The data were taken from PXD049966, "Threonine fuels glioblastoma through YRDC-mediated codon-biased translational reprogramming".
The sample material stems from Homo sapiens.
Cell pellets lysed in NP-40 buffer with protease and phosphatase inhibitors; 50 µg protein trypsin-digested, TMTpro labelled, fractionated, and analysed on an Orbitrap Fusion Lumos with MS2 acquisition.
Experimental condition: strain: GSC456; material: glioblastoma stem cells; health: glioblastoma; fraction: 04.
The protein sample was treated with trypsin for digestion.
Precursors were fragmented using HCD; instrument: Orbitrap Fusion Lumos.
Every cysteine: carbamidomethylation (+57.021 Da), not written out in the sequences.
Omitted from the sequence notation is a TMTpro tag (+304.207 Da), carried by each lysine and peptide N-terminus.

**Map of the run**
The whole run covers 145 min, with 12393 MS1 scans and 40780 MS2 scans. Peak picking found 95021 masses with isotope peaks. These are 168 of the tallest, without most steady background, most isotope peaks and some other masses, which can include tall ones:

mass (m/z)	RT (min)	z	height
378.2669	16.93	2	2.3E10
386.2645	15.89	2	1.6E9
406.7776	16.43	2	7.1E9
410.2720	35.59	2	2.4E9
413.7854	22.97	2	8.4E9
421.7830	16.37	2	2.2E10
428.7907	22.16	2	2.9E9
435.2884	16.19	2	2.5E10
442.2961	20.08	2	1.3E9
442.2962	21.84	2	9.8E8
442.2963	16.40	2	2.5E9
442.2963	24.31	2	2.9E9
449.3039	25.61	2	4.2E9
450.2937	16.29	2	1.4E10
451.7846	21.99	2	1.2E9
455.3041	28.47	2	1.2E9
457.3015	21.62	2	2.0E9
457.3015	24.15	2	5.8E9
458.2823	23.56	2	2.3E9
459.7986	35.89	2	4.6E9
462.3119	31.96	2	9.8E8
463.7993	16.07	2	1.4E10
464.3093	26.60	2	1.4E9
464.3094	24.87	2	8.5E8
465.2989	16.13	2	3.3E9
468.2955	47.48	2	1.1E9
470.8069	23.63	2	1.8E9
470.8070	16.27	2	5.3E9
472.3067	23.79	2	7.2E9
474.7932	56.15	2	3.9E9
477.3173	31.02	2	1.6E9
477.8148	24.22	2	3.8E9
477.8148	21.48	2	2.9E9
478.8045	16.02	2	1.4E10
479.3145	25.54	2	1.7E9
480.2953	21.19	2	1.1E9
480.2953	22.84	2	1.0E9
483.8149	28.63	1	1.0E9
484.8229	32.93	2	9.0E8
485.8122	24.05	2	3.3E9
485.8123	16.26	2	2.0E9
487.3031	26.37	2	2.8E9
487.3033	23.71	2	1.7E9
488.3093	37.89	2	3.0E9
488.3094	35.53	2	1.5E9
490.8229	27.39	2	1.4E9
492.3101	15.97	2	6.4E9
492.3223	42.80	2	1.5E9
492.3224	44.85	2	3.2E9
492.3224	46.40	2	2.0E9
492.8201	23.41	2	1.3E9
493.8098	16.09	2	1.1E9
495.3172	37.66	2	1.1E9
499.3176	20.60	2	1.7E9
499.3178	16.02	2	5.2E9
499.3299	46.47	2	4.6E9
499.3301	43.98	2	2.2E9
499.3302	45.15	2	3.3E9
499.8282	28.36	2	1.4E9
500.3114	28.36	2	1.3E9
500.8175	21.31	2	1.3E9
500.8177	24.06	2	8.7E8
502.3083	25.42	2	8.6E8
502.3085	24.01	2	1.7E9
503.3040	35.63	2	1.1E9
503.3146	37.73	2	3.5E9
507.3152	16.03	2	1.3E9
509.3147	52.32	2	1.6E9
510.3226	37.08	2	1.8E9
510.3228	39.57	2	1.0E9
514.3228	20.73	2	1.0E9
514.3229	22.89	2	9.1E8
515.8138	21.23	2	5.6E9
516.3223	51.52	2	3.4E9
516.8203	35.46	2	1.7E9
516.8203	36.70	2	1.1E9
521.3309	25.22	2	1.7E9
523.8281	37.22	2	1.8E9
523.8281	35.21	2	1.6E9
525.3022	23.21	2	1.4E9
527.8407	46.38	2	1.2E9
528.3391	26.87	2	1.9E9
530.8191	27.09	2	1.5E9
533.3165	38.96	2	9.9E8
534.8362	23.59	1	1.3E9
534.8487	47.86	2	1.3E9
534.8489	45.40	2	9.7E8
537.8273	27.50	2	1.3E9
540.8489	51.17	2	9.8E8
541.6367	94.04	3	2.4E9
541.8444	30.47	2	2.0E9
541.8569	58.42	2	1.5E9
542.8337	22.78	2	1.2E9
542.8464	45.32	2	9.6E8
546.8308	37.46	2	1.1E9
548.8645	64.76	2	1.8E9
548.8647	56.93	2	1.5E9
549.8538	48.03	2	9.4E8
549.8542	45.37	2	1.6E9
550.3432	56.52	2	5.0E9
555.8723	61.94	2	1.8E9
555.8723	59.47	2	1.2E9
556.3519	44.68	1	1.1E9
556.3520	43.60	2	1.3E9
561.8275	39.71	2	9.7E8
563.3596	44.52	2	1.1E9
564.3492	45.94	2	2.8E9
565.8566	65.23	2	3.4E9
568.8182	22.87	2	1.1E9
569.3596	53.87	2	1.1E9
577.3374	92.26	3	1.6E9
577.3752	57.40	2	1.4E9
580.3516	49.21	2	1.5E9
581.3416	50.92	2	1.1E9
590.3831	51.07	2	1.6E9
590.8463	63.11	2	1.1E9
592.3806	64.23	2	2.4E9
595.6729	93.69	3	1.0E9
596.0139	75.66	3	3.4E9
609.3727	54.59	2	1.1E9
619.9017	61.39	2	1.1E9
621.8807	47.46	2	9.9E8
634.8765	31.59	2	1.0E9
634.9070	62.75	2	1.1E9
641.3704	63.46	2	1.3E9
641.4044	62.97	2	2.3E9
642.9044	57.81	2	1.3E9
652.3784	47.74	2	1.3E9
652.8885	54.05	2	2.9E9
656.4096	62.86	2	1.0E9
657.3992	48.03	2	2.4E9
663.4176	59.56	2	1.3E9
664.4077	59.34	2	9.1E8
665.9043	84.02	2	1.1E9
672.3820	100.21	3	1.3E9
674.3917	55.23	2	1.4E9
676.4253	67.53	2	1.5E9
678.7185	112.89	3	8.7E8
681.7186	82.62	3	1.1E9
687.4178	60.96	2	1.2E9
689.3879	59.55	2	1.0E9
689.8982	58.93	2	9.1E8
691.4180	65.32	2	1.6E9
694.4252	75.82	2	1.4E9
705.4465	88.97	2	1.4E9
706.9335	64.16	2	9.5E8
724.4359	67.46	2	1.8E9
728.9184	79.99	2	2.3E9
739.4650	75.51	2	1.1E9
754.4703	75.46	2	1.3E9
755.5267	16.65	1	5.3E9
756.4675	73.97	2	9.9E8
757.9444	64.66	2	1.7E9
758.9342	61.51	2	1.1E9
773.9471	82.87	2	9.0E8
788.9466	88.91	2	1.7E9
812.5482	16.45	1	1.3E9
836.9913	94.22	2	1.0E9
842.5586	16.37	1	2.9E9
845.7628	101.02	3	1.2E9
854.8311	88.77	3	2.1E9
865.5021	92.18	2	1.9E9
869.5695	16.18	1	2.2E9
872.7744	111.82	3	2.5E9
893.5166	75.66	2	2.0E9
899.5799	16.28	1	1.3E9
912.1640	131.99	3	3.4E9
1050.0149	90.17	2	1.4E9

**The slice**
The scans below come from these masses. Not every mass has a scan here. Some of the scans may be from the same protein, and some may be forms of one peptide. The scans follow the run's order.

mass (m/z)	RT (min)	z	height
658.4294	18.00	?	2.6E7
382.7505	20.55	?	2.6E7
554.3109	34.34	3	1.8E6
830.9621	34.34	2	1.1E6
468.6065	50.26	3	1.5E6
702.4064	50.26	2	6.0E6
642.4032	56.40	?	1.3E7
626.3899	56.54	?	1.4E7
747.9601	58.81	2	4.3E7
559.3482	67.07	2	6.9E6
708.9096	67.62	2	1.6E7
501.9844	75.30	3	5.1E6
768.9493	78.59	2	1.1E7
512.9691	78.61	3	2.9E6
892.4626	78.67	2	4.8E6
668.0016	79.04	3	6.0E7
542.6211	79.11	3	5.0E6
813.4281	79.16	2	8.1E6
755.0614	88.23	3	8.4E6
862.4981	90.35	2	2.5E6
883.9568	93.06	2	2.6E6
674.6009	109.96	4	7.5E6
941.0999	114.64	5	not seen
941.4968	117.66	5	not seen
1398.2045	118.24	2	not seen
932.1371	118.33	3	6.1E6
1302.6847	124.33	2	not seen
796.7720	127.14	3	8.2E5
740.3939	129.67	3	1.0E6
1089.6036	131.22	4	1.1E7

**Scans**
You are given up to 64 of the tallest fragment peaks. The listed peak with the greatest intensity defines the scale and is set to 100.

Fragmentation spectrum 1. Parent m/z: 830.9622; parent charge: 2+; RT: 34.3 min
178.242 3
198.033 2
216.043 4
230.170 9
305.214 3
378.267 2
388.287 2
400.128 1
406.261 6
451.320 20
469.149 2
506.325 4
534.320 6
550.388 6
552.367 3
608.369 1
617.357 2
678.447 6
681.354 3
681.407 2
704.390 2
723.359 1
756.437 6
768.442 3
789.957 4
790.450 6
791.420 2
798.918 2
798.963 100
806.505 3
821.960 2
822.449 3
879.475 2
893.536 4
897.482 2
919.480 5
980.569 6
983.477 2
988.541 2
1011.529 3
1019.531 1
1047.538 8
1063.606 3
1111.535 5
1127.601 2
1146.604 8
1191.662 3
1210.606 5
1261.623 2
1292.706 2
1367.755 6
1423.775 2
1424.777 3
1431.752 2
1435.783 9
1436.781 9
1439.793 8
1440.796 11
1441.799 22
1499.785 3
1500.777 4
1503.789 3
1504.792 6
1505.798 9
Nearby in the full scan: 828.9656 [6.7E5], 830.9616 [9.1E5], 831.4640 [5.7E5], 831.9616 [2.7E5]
Shortlist:
#1 TQM[+15.9949]SSQQVK	99%
Ion assignments: 305.214 (intact tag), 378.267 (a1), 406.261 (b1), 451.320 (y1), 506.325 (a2), 534.320 (b2), 550.388 (y2), 617.357 (b3-CH4SO), 678.447 (y3), 681.354 (b3), 704.390 (b4-CH4SO), 791.420 (b5-CH4SO), 798.963 (p-CH4SO^2+), 806.505 (y4), 821.960 (p-H2O^2+), 822.449 (p-NH3^2+), 893.536 (y5), 919.480 (b6-CH4SO), 980.569 (y6), 983.477 (b6), 1047.538 (b7-CH4SO), 1063.606 (y7-CH4SO), 1111.535 (b7), 1127.601 (y7), 1146.604 (b8-CH4SO), 1191.662 (y8-CH4SO), 1210.606 (b8)

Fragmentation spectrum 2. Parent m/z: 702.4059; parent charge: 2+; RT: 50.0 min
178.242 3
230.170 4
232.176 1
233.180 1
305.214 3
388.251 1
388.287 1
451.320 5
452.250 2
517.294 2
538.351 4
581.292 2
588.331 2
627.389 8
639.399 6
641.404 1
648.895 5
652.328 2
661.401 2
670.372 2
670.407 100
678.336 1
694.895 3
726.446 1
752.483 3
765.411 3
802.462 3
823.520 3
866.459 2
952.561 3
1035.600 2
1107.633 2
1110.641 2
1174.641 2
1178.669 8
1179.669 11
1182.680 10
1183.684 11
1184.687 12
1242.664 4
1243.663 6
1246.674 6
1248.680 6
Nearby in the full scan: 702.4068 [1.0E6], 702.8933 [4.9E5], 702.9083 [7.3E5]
Shortlist:
#1 M[+15.9949]EALTSK	90%
Ion assignments: 305.214 (intact tag), 451.320 (y1), 452.250 (b1), 517.294 (b2-CH4SO), 538.351 (y2), 581.292 (b2), 588.331 (b3-CH4SO), 639.399 (y3), 652.328 (b3), 670.407 (p-CH4SO^2+), 752.483 (y4), 765.411 (b4), 802.462 (b5-CH4SO), 823.520 (y5), 866.459 (b5), 952.561 (y6)

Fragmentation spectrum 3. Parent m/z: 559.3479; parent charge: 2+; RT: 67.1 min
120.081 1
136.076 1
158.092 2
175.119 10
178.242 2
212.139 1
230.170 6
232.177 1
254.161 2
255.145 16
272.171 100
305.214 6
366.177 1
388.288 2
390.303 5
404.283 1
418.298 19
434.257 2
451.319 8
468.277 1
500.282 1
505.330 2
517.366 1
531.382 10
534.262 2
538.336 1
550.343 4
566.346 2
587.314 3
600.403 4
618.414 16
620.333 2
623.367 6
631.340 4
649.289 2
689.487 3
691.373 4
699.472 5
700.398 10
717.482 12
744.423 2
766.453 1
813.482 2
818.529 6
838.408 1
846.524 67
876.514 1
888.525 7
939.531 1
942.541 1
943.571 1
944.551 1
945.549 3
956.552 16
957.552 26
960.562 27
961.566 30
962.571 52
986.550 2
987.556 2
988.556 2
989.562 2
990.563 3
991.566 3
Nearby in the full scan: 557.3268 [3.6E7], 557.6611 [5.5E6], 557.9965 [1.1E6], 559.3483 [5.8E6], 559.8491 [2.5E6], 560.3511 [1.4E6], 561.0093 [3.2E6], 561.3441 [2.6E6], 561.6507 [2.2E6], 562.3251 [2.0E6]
Shortlist:
#1 ILSVEPR	90%
#2 LISVEPR	5%
Ion assignments for the leading candidate: 158.092 (y1-NH3), 175.119 (y1), 254.161 (y2-H2O), 255.145 (y2-NH3), 272.171 (y2), 305.214 (intact tag), 390.303 (a1), 418.298 (b1), 500.282 (y4), 531.382 (b2), 550.343 (p-H2O^2+), 587.314 (y5), 600.403 (b3-H2O), 618.414 (b3), 689.487 (a4), 699.472 (b4-H2O), 700.398 (y6), 717.482 (b4), 818.529 (a5), 846.524 (b5), 943.571 (b6)

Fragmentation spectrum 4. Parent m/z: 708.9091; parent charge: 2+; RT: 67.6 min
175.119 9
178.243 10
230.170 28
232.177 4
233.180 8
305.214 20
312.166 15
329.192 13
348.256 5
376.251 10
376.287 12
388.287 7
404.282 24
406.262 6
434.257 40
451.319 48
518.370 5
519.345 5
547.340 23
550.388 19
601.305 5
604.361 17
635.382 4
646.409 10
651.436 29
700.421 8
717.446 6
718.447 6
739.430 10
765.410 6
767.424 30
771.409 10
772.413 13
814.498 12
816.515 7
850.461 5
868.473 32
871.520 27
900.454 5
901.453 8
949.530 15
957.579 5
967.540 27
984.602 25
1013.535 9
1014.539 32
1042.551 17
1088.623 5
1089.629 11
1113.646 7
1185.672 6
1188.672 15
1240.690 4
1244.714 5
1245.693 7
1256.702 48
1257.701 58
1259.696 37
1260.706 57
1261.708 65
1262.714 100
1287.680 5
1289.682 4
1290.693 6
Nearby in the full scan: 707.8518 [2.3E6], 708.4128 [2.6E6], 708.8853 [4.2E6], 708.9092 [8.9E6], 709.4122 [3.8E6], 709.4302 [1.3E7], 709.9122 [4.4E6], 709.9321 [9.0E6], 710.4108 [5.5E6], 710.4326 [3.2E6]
Shortlist:
#1 VLEAVSANPGR	90%
Ion assignments: 175.119 (y1), 305.214 (intact tag), 312.166 (y3-NH3), 329.192 (y3), 376.287 (a1), 404.282 (b1), 601.305 (y6), 646.409 (b3), 717.446 (b4), 771.409 (y8), 816.515 (b5), 900.454 (y9), 1013.535 (y10), 1088.623 (b8), 1185.672 (b9)

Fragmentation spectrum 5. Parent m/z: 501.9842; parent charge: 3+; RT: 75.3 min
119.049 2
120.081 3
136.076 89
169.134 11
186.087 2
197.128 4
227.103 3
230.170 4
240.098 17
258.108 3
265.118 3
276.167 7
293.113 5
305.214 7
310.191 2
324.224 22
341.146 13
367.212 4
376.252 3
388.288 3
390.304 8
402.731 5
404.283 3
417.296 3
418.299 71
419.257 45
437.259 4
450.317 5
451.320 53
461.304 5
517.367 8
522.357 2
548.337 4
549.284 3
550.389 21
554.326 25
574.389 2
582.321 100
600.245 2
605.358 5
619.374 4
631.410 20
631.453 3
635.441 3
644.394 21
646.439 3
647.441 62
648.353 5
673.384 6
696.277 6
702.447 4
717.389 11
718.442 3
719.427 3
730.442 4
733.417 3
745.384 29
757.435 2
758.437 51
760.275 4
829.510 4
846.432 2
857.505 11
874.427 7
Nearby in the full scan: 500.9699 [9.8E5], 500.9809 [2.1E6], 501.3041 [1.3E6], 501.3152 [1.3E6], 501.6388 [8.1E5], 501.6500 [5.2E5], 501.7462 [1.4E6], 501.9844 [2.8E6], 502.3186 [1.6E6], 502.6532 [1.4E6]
Shortlist:
#1 IPENVPVK	99%
Ion assignments: 305.214 (intact tag), 324.224 (y3^2+), 341.146 (internal PEN), 390.304 (a1), 418.299 (b1), 451.320 (y1), 550.389 (y2), 644.394 (b3), 647.441 (y3), 730.442 (a4), 758.437 (b4), 829.510 (a5), 857.505 (b5)

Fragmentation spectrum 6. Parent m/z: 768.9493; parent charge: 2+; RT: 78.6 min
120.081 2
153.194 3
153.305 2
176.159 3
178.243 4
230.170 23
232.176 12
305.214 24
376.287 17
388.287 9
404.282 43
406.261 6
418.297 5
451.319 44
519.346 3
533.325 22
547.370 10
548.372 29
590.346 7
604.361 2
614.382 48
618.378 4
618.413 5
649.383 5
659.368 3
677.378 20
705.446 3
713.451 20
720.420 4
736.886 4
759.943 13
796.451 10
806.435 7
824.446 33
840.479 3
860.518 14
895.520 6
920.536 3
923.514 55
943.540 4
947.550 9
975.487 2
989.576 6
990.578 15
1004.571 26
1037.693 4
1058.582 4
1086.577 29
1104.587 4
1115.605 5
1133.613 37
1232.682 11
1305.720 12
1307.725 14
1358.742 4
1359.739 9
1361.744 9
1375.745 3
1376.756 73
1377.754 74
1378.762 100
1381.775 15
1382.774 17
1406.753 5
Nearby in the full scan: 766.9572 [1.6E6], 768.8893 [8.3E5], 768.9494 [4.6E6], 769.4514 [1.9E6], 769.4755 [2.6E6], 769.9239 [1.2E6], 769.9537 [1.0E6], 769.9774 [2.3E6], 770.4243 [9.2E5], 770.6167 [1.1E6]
Shortlist:
#1 VEGSFVYK	99%
Ion assignments: 120.081 (imm(F)), 305.214 (intact tag), 376.287 (a1), 404.282 (b1), 451.319 (y1), 533.325 (b2), 590.346 (b3), 614.382 (y2), 649.383 (a4), 659.368 (b4-H2O), 677.378 (b4), 713.451 (y3), 759.943 (p-H2O^2+), 796.451 (a5), 806.435 (b5-H2O), 824.446 (b5), 860.518 (y4), 895.520 (a6), 923.514 (b6), 947.550 (y5), 1004.571 (y6), 1058.582 (a7), 1086.577 (b7), 1115.605 (y7-H2O), 1133.613 (y7)

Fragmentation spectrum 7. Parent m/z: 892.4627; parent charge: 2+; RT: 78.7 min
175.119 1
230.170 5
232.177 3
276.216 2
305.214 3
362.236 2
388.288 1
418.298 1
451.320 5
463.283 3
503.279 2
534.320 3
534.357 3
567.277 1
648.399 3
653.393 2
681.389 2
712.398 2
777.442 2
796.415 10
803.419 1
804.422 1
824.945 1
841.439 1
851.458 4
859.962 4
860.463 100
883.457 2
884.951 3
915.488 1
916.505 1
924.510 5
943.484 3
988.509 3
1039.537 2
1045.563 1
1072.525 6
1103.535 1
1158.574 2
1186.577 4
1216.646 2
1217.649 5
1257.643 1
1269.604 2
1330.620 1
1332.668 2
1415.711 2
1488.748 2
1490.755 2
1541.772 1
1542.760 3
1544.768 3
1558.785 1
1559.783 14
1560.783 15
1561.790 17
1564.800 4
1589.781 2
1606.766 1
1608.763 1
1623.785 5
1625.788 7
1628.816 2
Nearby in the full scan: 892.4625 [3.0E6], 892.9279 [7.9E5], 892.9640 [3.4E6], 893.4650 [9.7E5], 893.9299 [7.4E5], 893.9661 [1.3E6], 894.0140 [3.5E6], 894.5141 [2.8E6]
Shortlist:
#1 GTAFDFENM[+15.9949]K	99%
Ion assignments: 305.214 (intact tag), 362.236 (b1), 451.320 (y1), 463.283 (b2), 534.320 (b3), 534.357 (y2-CH4SO), 648.399 (y3-CH4SO), 653.393 (a4), 681.389 (b4), 712.398 (y3), 777.442 (y4-CH4SO), 796.415 (b5), 841.439 (y4), 860.463 (p-CH4SO^2+), 883.457 (p-H2O^2+), 915.488 (a6), 924.510 (y5-CH4SO), 943.484 (b6), 988.509 (y5), 1039.537 (y6-CH4SO), 1072.525 (b7), 1103.535 (y6), 1158.574 (a8), 1186.577 (b8), 1257.643 (y8-CH4SO), 1269.604 (b9-CH4SO)

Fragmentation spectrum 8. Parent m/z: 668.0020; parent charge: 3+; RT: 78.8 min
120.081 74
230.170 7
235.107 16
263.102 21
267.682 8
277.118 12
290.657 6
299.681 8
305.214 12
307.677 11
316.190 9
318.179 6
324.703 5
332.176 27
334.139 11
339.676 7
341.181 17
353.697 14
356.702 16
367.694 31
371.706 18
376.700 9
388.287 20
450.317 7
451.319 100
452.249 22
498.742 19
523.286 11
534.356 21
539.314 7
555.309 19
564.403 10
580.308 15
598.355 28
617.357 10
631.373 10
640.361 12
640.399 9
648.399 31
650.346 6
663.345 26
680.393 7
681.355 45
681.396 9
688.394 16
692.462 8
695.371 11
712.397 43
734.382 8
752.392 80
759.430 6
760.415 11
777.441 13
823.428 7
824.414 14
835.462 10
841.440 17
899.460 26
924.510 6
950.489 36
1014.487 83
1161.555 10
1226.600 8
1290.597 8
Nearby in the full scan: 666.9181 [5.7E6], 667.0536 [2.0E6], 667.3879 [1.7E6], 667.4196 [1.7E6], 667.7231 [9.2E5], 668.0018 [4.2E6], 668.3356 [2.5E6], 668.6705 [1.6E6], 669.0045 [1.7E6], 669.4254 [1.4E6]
Relative to scan 7, the neutral mass is about 218.07 Da heavier. Shared peaks include scan 7's y1, y3 and y4. Shifted by that mass: scan 7's b1 to 580.308 (b3 here), b2 to 681.355 (b4 here), b3 to 752.392 (b5 here), b4 to 899.460 (b6 here), b5 to 1014.487 (b7 here).
Shortlist:
#1 M[+15.9949]AGTAFDFENM[+15.9949]K	99%
Ion assignments: 120.081 (imm(F)), 235.107 (internal FD-CO), 263.102 (internal FD), 267.682 (y2-CH4SO^2+), 277.118 (internal FE), 299.681 (y2^2+), 305.214 (intact tag), 324.703 (y3-CH4SO^2+), 334.139 (internal AFD), 356.702 (y3^2+), 451.319 (y1), 452.249 (b1), 523.286 (b2), 534.356 (y2-CH4SO), 580.308 (b3), 598.355 (y2), 617.357 (b4-CH4SO), 648.399 (y3-CH4SO), 663.345 (b4-H2O), 681.355 (b4), 688.394 (b5-CH4SO), 695.371 (y3-NH3), 712.397 (y3), 734.382 (b5-H2O), 752.392 (b5), 777.441 (y4-CH4SO), 823.428 (y4-H2O), 824.414 (y4-NH3), 835.462 (b6-CH4SO), 841.440 (y4), 899.460 (b6), 924.510 (y5-CH4SO), 950.489 (b7-CH4SO), 1014.487 (b7), 1161.555 (b8), 1226.600 (b9-CH4SO), 1290.597 (b9)

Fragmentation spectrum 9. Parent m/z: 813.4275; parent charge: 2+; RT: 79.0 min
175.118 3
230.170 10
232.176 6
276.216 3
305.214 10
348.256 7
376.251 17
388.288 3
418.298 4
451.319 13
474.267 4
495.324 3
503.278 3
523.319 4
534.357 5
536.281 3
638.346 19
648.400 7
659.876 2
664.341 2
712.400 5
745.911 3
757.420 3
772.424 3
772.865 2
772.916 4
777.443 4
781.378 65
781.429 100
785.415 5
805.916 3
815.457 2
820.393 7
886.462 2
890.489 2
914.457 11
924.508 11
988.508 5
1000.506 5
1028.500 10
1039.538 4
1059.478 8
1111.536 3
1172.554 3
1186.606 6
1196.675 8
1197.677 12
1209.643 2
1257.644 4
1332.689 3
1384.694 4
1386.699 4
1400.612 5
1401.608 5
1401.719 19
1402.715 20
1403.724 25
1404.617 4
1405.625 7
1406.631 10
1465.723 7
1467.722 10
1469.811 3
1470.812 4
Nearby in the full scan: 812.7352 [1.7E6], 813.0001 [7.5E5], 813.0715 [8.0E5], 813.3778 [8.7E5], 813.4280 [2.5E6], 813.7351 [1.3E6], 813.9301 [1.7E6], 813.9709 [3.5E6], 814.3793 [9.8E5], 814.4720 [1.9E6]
Relative to scan 7, the neutral mass is about 158.07 Da lighter. Shared peaks include scan 7's y1, y3 and y5. Shifted by that mass: that scan's b3 to 376.251 (b1 here), b4 to 523.319 (b2 here), b5 to 638.346 (b3 here), b6 to 785.415 (b4 here), b7 to 914.457 (b5 here).
Shortlist:
#1 AFDFENM[+15.9949]K	99%
Ion assignments: 305.214 (intact tag), 348.256 (a1), 376.251 (b1), 451.319 (y1), 495.324 (a2), 523.319 (b2), 534.357 (y2-CH4SO), 638.346 (b3), 648.400 (y3-CH4SO), 712.400 (y3), 757.420 (a4), 777.443 (y4-CH4SO), 781.429 (p-CH4SO^2+), 785.415 (b4), 886.462 (a5), 914.457 (b5), 924.508 (y5-CH4SO), 988.508 (y5), 1000.506 (a6), 1028.500 (b6), 1039.538 (y6-CH4SO), 1111.536 (b7-CH4SO), 1186.606 (y7-CH4SO)

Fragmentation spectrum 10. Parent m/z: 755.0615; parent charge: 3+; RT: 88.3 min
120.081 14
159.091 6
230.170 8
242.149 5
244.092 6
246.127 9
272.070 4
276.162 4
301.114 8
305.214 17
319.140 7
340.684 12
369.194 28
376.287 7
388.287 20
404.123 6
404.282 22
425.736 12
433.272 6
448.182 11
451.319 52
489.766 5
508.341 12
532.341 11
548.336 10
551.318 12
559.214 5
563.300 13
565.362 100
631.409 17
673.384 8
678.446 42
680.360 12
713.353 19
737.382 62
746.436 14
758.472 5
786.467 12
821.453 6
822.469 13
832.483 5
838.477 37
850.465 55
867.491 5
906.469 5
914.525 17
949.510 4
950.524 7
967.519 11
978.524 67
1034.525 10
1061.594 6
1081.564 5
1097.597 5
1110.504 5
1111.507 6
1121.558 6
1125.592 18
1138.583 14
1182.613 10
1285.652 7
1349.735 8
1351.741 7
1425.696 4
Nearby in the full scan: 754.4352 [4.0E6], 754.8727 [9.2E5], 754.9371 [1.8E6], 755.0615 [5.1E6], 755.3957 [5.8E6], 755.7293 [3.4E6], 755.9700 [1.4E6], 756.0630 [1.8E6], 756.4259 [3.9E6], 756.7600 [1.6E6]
Shortlist:
#1 VM[+15.9949]EGLQFGNECLNK	99%
Ion assignments: 120.081 (imm(F)), 242.149 (internal LQ), 244.092 (internal NE), 301.114 (internal GNE), 305.214 (intact tag), 319.140 (internal FGN), 376.287 (a1), 404.123 (internal NEC), 404.282 (b1), 448.182 (internal FGNE), 451.319 (y1), 548.336 (y2-NH3), 551.318 (b2), 565.362 (y2), 673.384 (b4-CH4SO), 678.446 (y3), 680.360 (b3), 737.382 (b4), 786.467 (b5-CH4SO), 821.453 (y4-NH3), 822.469 (a5), 838.477 (y4), 850.465 (b5), 914.525 (b6-CH4SO), 949.510 (y5-H2O), 950.524 (a6), 967.519 (y5), 978.524 (b6), 1061.594 (b7-CH4SO), 1081.564 (y6), 1097.597 (a7), 1121.558 (y7-NH3), 1125.592 (b7), 1138.583 (y7), 1182.613 (b8), 1285.652 (y8), 1425.696 (b10)

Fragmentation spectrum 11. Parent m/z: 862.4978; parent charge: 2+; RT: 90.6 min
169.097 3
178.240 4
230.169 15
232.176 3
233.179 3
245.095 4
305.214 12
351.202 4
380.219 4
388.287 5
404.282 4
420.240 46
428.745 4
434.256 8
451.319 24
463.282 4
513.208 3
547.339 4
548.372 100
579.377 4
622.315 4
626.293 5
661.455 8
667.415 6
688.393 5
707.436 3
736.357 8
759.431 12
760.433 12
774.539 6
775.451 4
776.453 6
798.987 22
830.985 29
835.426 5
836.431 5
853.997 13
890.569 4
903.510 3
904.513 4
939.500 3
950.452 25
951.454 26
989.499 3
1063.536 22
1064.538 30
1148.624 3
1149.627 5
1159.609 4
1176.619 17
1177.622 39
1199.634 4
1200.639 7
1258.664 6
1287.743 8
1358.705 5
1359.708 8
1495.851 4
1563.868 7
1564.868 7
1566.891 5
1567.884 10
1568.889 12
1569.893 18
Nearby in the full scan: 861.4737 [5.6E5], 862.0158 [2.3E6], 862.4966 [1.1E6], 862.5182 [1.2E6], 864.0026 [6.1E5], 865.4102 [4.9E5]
Shortlist:
#1 DW[+15.9949]NVDLIPK	90%
Ion assignments: 305.214 (intact tag), 420.240 (b1), 451.319 (y1), 548.372 (y2), 622.315 (b2), 661.455 (y3), 736.357 (b3), 774.539 (y4), 835.426 (b4), 836.431 (b4 13C), 950.452 (b5), 951.454 (b5 13C), 1063.536 (b6), 1148.624 (a7), 1176.619 (b7)

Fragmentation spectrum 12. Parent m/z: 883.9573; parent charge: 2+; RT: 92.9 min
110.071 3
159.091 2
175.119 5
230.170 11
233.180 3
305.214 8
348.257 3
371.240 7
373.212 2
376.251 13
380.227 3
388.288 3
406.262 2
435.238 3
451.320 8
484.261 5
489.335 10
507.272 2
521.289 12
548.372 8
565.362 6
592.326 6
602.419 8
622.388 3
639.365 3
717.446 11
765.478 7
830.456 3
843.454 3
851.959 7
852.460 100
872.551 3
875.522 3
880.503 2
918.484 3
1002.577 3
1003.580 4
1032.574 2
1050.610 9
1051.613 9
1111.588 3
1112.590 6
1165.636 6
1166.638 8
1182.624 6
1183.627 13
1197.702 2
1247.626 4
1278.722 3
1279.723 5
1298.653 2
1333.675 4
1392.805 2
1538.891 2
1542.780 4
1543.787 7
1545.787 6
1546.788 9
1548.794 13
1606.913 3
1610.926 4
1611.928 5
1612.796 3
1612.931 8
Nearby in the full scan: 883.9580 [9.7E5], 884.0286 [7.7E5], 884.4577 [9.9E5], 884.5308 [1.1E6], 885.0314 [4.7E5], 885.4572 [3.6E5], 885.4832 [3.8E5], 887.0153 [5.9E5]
Shortlist:
#1 TDAPASALWDIM[+15.9949]R	90%
Ion assignments: 159.091 (imm(W)), 175.119 (y1), 305.214 (intact tag), 371.240 (y3-CH4SO), 406.262 (b1), 435.238 (y3), 521.289 (b2), 592.326 (b3), 851.959 (p-CH4SO^2+), 918.484 (b7), 1111.588 (y10-CH4SO), 1182.624 (y11-CH4SO)

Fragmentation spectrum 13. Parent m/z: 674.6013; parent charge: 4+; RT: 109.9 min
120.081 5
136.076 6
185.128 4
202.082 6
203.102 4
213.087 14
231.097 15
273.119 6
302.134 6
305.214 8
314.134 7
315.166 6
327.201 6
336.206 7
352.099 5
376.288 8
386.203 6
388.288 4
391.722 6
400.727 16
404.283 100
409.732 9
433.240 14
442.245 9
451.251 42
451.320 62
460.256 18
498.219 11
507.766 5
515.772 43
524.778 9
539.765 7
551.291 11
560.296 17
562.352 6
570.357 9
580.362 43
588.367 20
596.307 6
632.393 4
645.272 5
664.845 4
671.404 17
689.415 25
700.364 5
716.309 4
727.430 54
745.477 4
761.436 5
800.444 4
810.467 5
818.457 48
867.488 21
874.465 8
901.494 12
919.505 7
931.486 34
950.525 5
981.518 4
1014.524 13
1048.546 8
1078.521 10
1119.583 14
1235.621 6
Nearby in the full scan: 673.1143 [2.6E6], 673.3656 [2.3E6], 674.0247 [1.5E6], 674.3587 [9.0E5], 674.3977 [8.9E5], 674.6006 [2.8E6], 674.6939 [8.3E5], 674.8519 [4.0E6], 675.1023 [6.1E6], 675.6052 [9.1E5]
Shortlist:
#1 VPSTETEALASNLM[+15.9949]GM[+15.9949]FEK	99%
Ion assignments: 120.081 (imm(F)), 185.128 (internal AL), 202.082 (internal SN), 203.102 (internal TE-CO), 213.087 (internal TE-H2O), 231.097 (internal TE), 273.119 (internal ASN), 302.134 (internal TEA), 305.214 (intact tag), 315.166 (internal SNL), 352.099 (internal M[+15.9949]GM[+15.9949]), 376.288 (a1), 386.203 (internal LASN), 404.283 (b1), 451.320 (y1), 507.766 (y6-CH4SO^2+), 539.765 (y6^2+), 562.352 (y2-H2O), 570.357 (b3-H2O), 580.362 (y2), 588.367 (b3), 596.307 (y7^2+), 645.272 (internal PSTETE), 671.404 (b4-H2O), 689.415 (b4), 727.430 (y3), 800.444 (b5-H2O), 810.467 (y4-CH4SO), 818.457 (b5), 867.488 (y5-CH4SO), 874.465 (y4), 901.494 (b6-H2O), 919.505 (b6), 931.486 (y5), 1014.524 (y6-CH4SO), 1048.546 (b7), 1078.521 (y6), 1119.583 (b8)

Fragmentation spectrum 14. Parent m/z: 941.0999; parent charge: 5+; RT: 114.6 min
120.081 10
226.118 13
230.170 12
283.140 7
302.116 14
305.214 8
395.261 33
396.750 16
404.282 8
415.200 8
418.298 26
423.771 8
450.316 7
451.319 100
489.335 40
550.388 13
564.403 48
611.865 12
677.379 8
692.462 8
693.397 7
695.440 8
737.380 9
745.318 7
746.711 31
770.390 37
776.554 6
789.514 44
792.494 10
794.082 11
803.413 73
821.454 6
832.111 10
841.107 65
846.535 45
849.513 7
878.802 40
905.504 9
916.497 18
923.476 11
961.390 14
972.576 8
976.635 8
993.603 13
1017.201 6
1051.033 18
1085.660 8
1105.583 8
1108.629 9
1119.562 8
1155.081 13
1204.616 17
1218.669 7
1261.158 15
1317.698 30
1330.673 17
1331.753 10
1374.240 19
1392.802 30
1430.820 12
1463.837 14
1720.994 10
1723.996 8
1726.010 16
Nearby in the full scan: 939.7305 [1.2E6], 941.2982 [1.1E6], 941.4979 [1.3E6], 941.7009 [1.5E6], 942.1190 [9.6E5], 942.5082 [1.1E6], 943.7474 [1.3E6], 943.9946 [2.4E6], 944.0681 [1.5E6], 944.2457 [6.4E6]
Shortlist:
#1 VAVNGVQLHYQQTGEGDHAVLLLPGM[+15.9949]LGSGETDFGPQLK with an M+1 precursor	75%
#2 VAVNGVQLHYQQTGEGDHAVLLLP[+15.9949]GMLGSGETDFGPQLK with an M+1 precursor	20%
Ion assignments for the leading candidate: 120.081 (imm(F)), 226.118 (internal PQ), 283.140 (internal GPQ), 302.116 (internal PGM[+15.9949]), 305.214 (intact tag), 395.261 (y4^2+), 404.282 (b1), 415.200 (internal LPGM[+15.9949]), 423.771 (y5^2+), 451.319 (y1), 564.403 (y2), 611.865 (b9^2+), 692.462 (y3), 693.397 (b10^2+), 746.711 (b18^3+), 789.514 (y4), 803.413 (b20^3+), 821.454 (b12^2+), 841.107 (b21^3+), 846.535 (y5), 878.802 (b22^3+), 916.497 (b23^3+), 972.576 (b7), 993.603 (y6), 1051.033 (b17^2+), 1085.660 (b8), 1108.629 (y7), 1119.562 (b18^2+), 1155.081 (b19^2+), 1204.616 (b20^2+), 1261.158 (b21^2+), 1317.698 (b22^2+), 1374.240 (b23^2+)

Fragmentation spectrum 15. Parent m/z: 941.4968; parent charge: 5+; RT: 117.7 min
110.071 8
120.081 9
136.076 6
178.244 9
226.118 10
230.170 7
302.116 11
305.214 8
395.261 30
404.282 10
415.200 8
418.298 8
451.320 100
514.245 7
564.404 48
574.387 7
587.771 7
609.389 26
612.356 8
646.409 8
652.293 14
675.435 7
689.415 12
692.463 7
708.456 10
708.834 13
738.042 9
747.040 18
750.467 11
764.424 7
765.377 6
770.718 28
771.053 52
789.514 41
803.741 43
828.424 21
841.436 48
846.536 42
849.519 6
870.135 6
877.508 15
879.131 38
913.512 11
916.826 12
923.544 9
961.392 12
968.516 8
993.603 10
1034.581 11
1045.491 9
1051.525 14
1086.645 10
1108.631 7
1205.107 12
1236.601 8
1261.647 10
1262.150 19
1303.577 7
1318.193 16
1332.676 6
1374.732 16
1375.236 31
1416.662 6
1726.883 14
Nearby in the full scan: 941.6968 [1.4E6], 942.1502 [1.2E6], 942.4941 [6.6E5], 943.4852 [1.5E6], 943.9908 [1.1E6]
Shortlist:
#1 VAVN[+0.9840]GVQLHYQQTGEGDHAVLLLPGM[+15.9949]LGSGETDFGPQLK with an M+2 precursor	90%
Ion assignments: 110.071 (imm(H)), 120.081 (imm(F)), 136.076 (imm(Y)), 226.118 (internal PQ), 302.116 (internal PGM[+15.9949]), 305.214 (intact tag), 395.261 (y4^2+), 404.282 (b1), 415.200 (internal LPGM[+15.9949]), 451.320 (y1), 564.404 (y2), 574.387 (b3), 612.356 (b9^2+), 675.435 (y3-NH3), 689.415 (b4), 692.463 (y3), 747.040 (b18^3+), 770.718 (b19^3+), 771.053 (b19^3+ 13C), 789.514 (y4), 803.741 (b20^3+), 841.436 (b21^3+), 846.536 (y5), 879.131 (b22^3+), 916.826 (b23^3+), 993.603 (y6), 1051.525 (b17^2+), 1086.645 (b8), 1108.631 (y7), 1205.107 (b20^2+), 1261.647 (b21^2+), 1262.150 (b21^2+ 13C), 1318.193 (b22^2+), 1374.732 (b23^2+), 1375.236 (b23^2+ 13C)

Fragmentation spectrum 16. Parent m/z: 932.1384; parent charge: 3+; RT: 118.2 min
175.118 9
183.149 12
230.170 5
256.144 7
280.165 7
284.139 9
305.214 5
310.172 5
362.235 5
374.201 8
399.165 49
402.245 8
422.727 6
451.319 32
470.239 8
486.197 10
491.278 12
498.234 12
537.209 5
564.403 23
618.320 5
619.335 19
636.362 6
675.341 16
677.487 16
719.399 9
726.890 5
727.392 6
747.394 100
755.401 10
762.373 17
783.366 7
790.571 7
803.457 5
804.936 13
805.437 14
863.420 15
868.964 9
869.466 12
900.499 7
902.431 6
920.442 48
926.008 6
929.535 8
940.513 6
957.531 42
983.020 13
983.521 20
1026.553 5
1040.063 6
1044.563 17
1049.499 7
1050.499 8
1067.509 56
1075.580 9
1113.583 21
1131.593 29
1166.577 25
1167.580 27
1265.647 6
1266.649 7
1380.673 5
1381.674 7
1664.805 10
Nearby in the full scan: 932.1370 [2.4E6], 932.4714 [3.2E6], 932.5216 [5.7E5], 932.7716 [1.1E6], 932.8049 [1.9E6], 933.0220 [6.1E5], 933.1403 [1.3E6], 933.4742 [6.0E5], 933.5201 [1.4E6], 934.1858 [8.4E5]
Shortlist:
#1 GEQQPISSPWDVVFGTSGSEVQR	99%
Ion assignments: 175.118 (y1), 256.144 (internal PW-CO), 284.139 (internal PW), 305.214 (intact tag), 362.235 (b1), 399.165 (internal PWD), 402.245 (y3), 486.197 (internal SPWD), 491.278 (b2), 498.234 (internal PWDV), 618.320 (y5), 619.335 (b3), 675.341 (y6), 719.399 (a4), 747.394 (b4), 762.373 (y7), 863.420 (y8), 902.431 (y9-H2O), 920.442 (y9), 929.535 (a6), 940.513 (b6-NH3), 957.531 (b6), 1026.553 (b7-H2O), 1044.563 (b7), 1049.499 (y10-H2O), 1050.499 (y10-H2O 13C), 1067.509 (y10), 1113.583 (b8-H2O), 1131.593 (b8), 1166.577 (y11), 1167.580 (y11 13C), 1265.647 (y12), 1266.649 (y12 13C), 1380.673 (y13), 1381.674 (y13 13C)

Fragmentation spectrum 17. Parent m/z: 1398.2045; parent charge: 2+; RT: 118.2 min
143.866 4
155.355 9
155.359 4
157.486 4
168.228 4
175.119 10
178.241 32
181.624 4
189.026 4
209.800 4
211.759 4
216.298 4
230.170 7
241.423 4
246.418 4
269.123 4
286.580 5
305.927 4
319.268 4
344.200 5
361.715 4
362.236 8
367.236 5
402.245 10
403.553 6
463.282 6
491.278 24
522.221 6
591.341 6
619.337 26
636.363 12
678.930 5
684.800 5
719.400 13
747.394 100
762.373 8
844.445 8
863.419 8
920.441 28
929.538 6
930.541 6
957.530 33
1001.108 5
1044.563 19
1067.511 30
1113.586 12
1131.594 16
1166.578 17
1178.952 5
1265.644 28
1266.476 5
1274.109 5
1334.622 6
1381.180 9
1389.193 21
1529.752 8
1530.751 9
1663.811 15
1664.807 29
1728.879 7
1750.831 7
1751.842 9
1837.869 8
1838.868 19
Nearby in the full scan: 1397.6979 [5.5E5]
Shortlist:
#1 GEQQPISSPWDVVFGTSGSEVQR with an M+1 precursor	99%
Ion assignments: 175.119 (y1), 362.236 (b1), 402.245 (y3), 463.282 (a2), 491.278 (b2), 591.341 (a3), 619.337 (b3), 719.400 (a4), 747.394 (b4), 762.373 (y7), 844.445 (b5), 863.419 (y8), 920.441 (y9), 929.538 (a6), 930.541 (a6 13C), 957.530 (b6), 1044.563 (b7), 1067.511 (y10), 1113.586 (b8-H2O), 1131.594 (b8), 1166.578 (y11), 1265.644 (y12), 1389.193 (p-NH3^2+), 1529.752 (b11), 1530.751 (b11 13C), 1663.811 (y15), 1664.807 (y15 13C), 1750.831 (y16), 1751.842 (y16 13C), 1837.869 (y17), 1838.868 (y17 13C)

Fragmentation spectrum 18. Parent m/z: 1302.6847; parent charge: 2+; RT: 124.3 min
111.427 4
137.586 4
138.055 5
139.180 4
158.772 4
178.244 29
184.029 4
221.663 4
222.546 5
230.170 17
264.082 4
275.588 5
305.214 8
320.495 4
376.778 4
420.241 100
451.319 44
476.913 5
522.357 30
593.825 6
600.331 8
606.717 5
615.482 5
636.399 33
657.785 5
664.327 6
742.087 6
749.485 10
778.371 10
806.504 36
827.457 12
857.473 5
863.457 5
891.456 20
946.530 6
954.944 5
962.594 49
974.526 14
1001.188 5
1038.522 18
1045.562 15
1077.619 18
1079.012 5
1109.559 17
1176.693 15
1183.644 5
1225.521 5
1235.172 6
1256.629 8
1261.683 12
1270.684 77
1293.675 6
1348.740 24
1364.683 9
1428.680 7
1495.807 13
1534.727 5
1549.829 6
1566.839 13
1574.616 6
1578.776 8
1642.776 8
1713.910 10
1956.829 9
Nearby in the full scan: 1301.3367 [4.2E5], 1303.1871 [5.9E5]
Shortlist:
#1 DPM[+15.9949]NLFAFGDVDGVGINAK	99%
Ion assignments: 305.214 (intact tag), 420.241 (b1), 451.319 (y1), 522.357 (y2), 600.331 (b3-CH4SO), 636.399 (y3), 664.327 (b3), 749.485 (y4), 778.371 (b4), 806.504 (y5), 827.457 (b5-CH4SO), 863.457 (a5), 891.456 (b5), 962.594 (y7), 974.526 (b6-CH4SO), 1038.522 (b6), 1045.562 (b7-CH4SO), 1077.619 (y8), 1109.559 (b7), 1176.693 (y9), 1256.629 (b8), 1270.684 (p-CH4SO^2+), 1293.675 (p-H2O^2+), 1348.740 (y11), 1364.683 (b10-CH4SO), 1428.680 (b10), 1495.807 (y12), 1549.829 (y13-NH3), 1566.839 (y13), 1578.776 (b12-CH4SO), 1642.776 (b12), 1713.910 (y14)

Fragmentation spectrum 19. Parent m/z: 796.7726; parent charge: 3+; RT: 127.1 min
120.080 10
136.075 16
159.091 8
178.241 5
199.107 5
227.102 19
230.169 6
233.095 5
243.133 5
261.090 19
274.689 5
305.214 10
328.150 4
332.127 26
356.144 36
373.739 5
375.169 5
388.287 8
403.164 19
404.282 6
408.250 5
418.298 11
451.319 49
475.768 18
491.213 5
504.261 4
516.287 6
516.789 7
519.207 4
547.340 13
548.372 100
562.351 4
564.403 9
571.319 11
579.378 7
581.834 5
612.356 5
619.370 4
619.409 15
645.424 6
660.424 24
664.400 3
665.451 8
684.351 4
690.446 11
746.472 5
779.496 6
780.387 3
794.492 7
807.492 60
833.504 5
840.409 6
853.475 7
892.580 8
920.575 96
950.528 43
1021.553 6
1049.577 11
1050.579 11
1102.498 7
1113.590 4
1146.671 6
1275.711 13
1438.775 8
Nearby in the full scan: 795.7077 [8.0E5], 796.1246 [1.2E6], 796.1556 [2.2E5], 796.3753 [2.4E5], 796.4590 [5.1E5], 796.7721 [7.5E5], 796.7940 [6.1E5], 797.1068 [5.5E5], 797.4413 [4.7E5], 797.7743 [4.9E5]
Shortlist:
#1 LELFLPEEYPM[+31.9898]AAPK	90%
Ion assignments: 120.080 (imm(F)), 136.075 (imm(Y)), 199.107 (internal PE-CO), 227.102 (internal PE), 233.095 (internal PM[+31.9898]-CO), 243.133 (internal EL), 261.090 (internal PM[+31.9898]), 274.689 (y2^2+), 305.214 (intact tag), 332.127 (internal PM[+31.9898]A), 356.144 (internal PEE), 403.164 (internal PM[+31.9898]AA), 418.298 (b1), 451.319 (y1), 475.768 (y6^2+), 519.207 (internal PEEY), 547.340 (b2), 548.372 (y2), 619.409 (y3), 660.424 (b3), 690.446 (y4), 779.496 (a4), 807.492 (b4), 853.475 (y5), 892.580 (a5), 920.575 (b5), 950.528 (y6), 1113.590 (y7), 1146.671 (b7), 1275.711 (b8), 1438.775 (b9)

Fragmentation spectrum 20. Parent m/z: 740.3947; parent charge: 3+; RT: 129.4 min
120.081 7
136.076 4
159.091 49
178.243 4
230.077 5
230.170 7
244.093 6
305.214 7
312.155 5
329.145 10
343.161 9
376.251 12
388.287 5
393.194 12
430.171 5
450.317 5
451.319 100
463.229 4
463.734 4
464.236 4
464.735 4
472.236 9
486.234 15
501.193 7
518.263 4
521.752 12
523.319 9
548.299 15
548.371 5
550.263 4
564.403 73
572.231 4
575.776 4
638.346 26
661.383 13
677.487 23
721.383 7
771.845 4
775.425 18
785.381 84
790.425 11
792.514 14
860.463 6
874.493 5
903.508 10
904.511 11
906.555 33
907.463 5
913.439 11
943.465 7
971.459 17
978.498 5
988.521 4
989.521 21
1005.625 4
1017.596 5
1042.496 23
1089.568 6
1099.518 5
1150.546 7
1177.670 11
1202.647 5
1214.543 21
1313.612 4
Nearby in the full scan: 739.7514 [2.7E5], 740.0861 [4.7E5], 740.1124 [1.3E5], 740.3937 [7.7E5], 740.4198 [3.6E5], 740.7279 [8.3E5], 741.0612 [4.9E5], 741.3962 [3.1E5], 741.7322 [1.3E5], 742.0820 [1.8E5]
Shortlist:
#1 AFDM[+15.9949]WAGDVNDLLK	99%
Ion assignments: 120.081 (imm(F)), 159.091 (imm(W)), 230.077 (internal ND), 244.093 (internal AGD), 305.214 (intact tag), 329.145 (internal DVN), 343.161 (internal NDL), 376.251 (b1), 430.171 (internal WAGD), 451.319 (y1), 523.319 (b2), 564.403 (y2), 638.346 (b3), 677.487 (y3), 721.383 (b4-CH4SO), 785.381 (b4), 792.514 (y4), 906.555 (y5), 907.463 (b5-CH4SO), 943.465 (a5), 971.459 (b5), 978.498 (b6-CH4SO), 1005.625 (y6), 1042.496 (b6), 1099.518 (b7), 1150.546 (b8-CH4SO), 1177.670 (y8), 1214.543 (b8), 1313.612 (b9)

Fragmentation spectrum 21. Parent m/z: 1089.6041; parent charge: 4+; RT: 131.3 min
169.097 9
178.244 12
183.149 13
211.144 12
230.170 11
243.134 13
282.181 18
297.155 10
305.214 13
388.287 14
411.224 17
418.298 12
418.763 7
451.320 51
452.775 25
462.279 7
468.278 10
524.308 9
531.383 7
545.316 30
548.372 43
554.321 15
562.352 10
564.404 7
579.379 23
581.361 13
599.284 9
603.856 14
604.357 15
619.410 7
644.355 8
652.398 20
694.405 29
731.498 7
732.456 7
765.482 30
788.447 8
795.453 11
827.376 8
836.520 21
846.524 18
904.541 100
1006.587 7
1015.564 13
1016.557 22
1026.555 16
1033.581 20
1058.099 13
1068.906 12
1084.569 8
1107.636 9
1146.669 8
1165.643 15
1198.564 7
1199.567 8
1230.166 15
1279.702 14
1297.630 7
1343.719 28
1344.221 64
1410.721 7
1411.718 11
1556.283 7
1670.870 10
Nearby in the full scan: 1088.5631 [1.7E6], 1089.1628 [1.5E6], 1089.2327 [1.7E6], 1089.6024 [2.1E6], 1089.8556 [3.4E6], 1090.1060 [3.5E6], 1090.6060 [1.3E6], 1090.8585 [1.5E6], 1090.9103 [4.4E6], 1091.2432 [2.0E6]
Shortlist:
#1 YIAIASTTVETTDPEKEVEPALELLEPIDQK	90%
Ion assignments: 169.097 (internal PA), 183.149 (internal PI-CO), 211.144 (internal PI), 243.134 (internal LE), 282.181 (internal PAL), 305.214 (intact tag), 411.224 (internal EPAL), 451.320 (y1), 452.775 (y5^2+), 468.278 (b1), 524.308 (internal PALEL), 562.352 (y2-NH3), 579.379 (y2), 581.361 (b2), 652.398 (b3), 694.405 (y3), 765.482 (b4), 788.447 (internal PEKE), 836.520 (b5), 904.541 (y5), 1006.587 (b7-H2O), 1016.557 (y6-NH3), 1033.581 (y6), 1107.636 (b8-H2O), 1146.669 (y7), 1343.719 (b19^2+), 1344.221 (b19^2+ 13C), 1670.870 (b13)

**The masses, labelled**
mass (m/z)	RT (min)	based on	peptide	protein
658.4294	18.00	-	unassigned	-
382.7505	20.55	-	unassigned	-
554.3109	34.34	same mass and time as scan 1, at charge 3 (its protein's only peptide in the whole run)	TQM[+15.9949]SSQQVK	ZHX3 (rests on one peptide)
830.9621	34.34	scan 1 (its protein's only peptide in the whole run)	TQM[+15.9949]SSQQVK	ZHX3 (rests on one peptide)
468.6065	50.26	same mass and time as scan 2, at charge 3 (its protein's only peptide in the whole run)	M[+15.9949]EALTSK	P4HA2 (rests on one peptide)
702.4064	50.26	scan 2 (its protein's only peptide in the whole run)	M[+15.9949]EALTSK	P4HA2 (rests on one peptide)
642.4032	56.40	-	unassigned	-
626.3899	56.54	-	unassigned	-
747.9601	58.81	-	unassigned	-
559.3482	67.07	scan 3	ILSVEPR	TRMT1 (or a close relative)
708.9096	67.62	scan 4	VLEAVSANPGR	TRMT1
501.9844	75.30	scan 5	IPENVPVK	CHMP6
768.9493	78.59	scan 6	VEGSFVYK	GDI1
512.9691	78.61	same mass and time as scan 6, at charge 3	VEGSFVYK	GDI1
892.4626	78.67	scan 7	GTAFDFENM[+15.9949]K	GDI1
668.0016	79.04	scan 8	M[+15.9949]AGTAFDFENM[+15.9949]K	GDI1
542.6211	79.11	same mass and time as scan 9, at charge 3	AFDFENM[+15.9949]K	GDI1
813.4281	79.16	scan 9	AFDFENM[+15.9949]K	GDI1
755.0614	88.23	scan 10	VM[+15.9949]EGLQFGNECLNK	CHMP6
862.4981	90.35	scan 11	DW[+15.9949]NVDLIPK	GDI1 (or a close relative)
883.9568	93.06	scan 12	TDAPASALWDIM[+15.9949]R	TRMT1
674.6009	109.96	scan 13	VPSTETEALASNLM[+15.9949]GM[+15.9949]FEK	GDI1
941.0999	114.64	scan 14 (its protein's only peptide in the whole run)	VAVNGVQLHYQQTGEGDHAVLLLPGM[+15.9949]LGSGETDFGPQLK with an M+1 precursor (site uncertain)	BPHL (rests on one peptide)
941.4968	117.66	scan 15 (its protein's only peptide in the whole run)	VAVN[+0.9840]GVQLHYQQTGEGDHAVLLLPGM[+15.9949]LGSGETDFGPQLK with an M+2 precursor	BPHL (rests on one peptide)
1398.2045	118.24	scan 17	GEQQPISSPWDVVFGTSGSEVQR with an M+1 precursor	NHLRC2
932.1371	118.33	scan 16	GEQQPISSPWDVVFGTSGSEVQR	NHLRC2
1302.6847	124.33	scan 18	DPM[+15.9949]NLFAFGDVDGVGINAK	NHLRC2
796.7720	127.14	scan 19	LELFLPEEYPM[+31.9898]AAPK	UBE2N
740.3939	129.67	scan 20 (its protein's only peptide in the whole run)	AFDM[+15.9949]WAGDVNDLLK	FAM3A (rests on one peptide)
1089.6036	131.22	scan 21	YIAIASTTVETTDPEKEVEPALELLEPIDQK	GDI1

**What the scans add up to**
- Scans 3, 4 and 12: 3 peptides of tRNA (guanine(26)-N(2))-dimethyltransferase (TRMT1, Q9NXH9). These scans cover residues 411-421, 488-500 and 522-528 of its 659 residues. 1 of the peptides could also come from a close relative.
- Scans 5 and 10: 2 peptides of Charged multivesicular body protein 6 (CHMP6, Q96FZ7). These scans cover residues 100-113 and 182-189 of its 201 residues.
- Scans 6, 7, 8, 9, 11, 13 and 21: 7 peptides of Rab GDP dissociation inhibitor alpha (GDI1, P31150). These scans cover residues 71-79, 105-112, 119-137, 349-379 and 424-435 of its 447 residues. 1 of the peptides could also come from a close relative.
- Scans 16, 17 and 18: 2 peptides of NHL repeat-containing protein 2 (NHLRC2, Q8NBF2). These scans cover residues 330-352 and 455-473 of its 726 residues.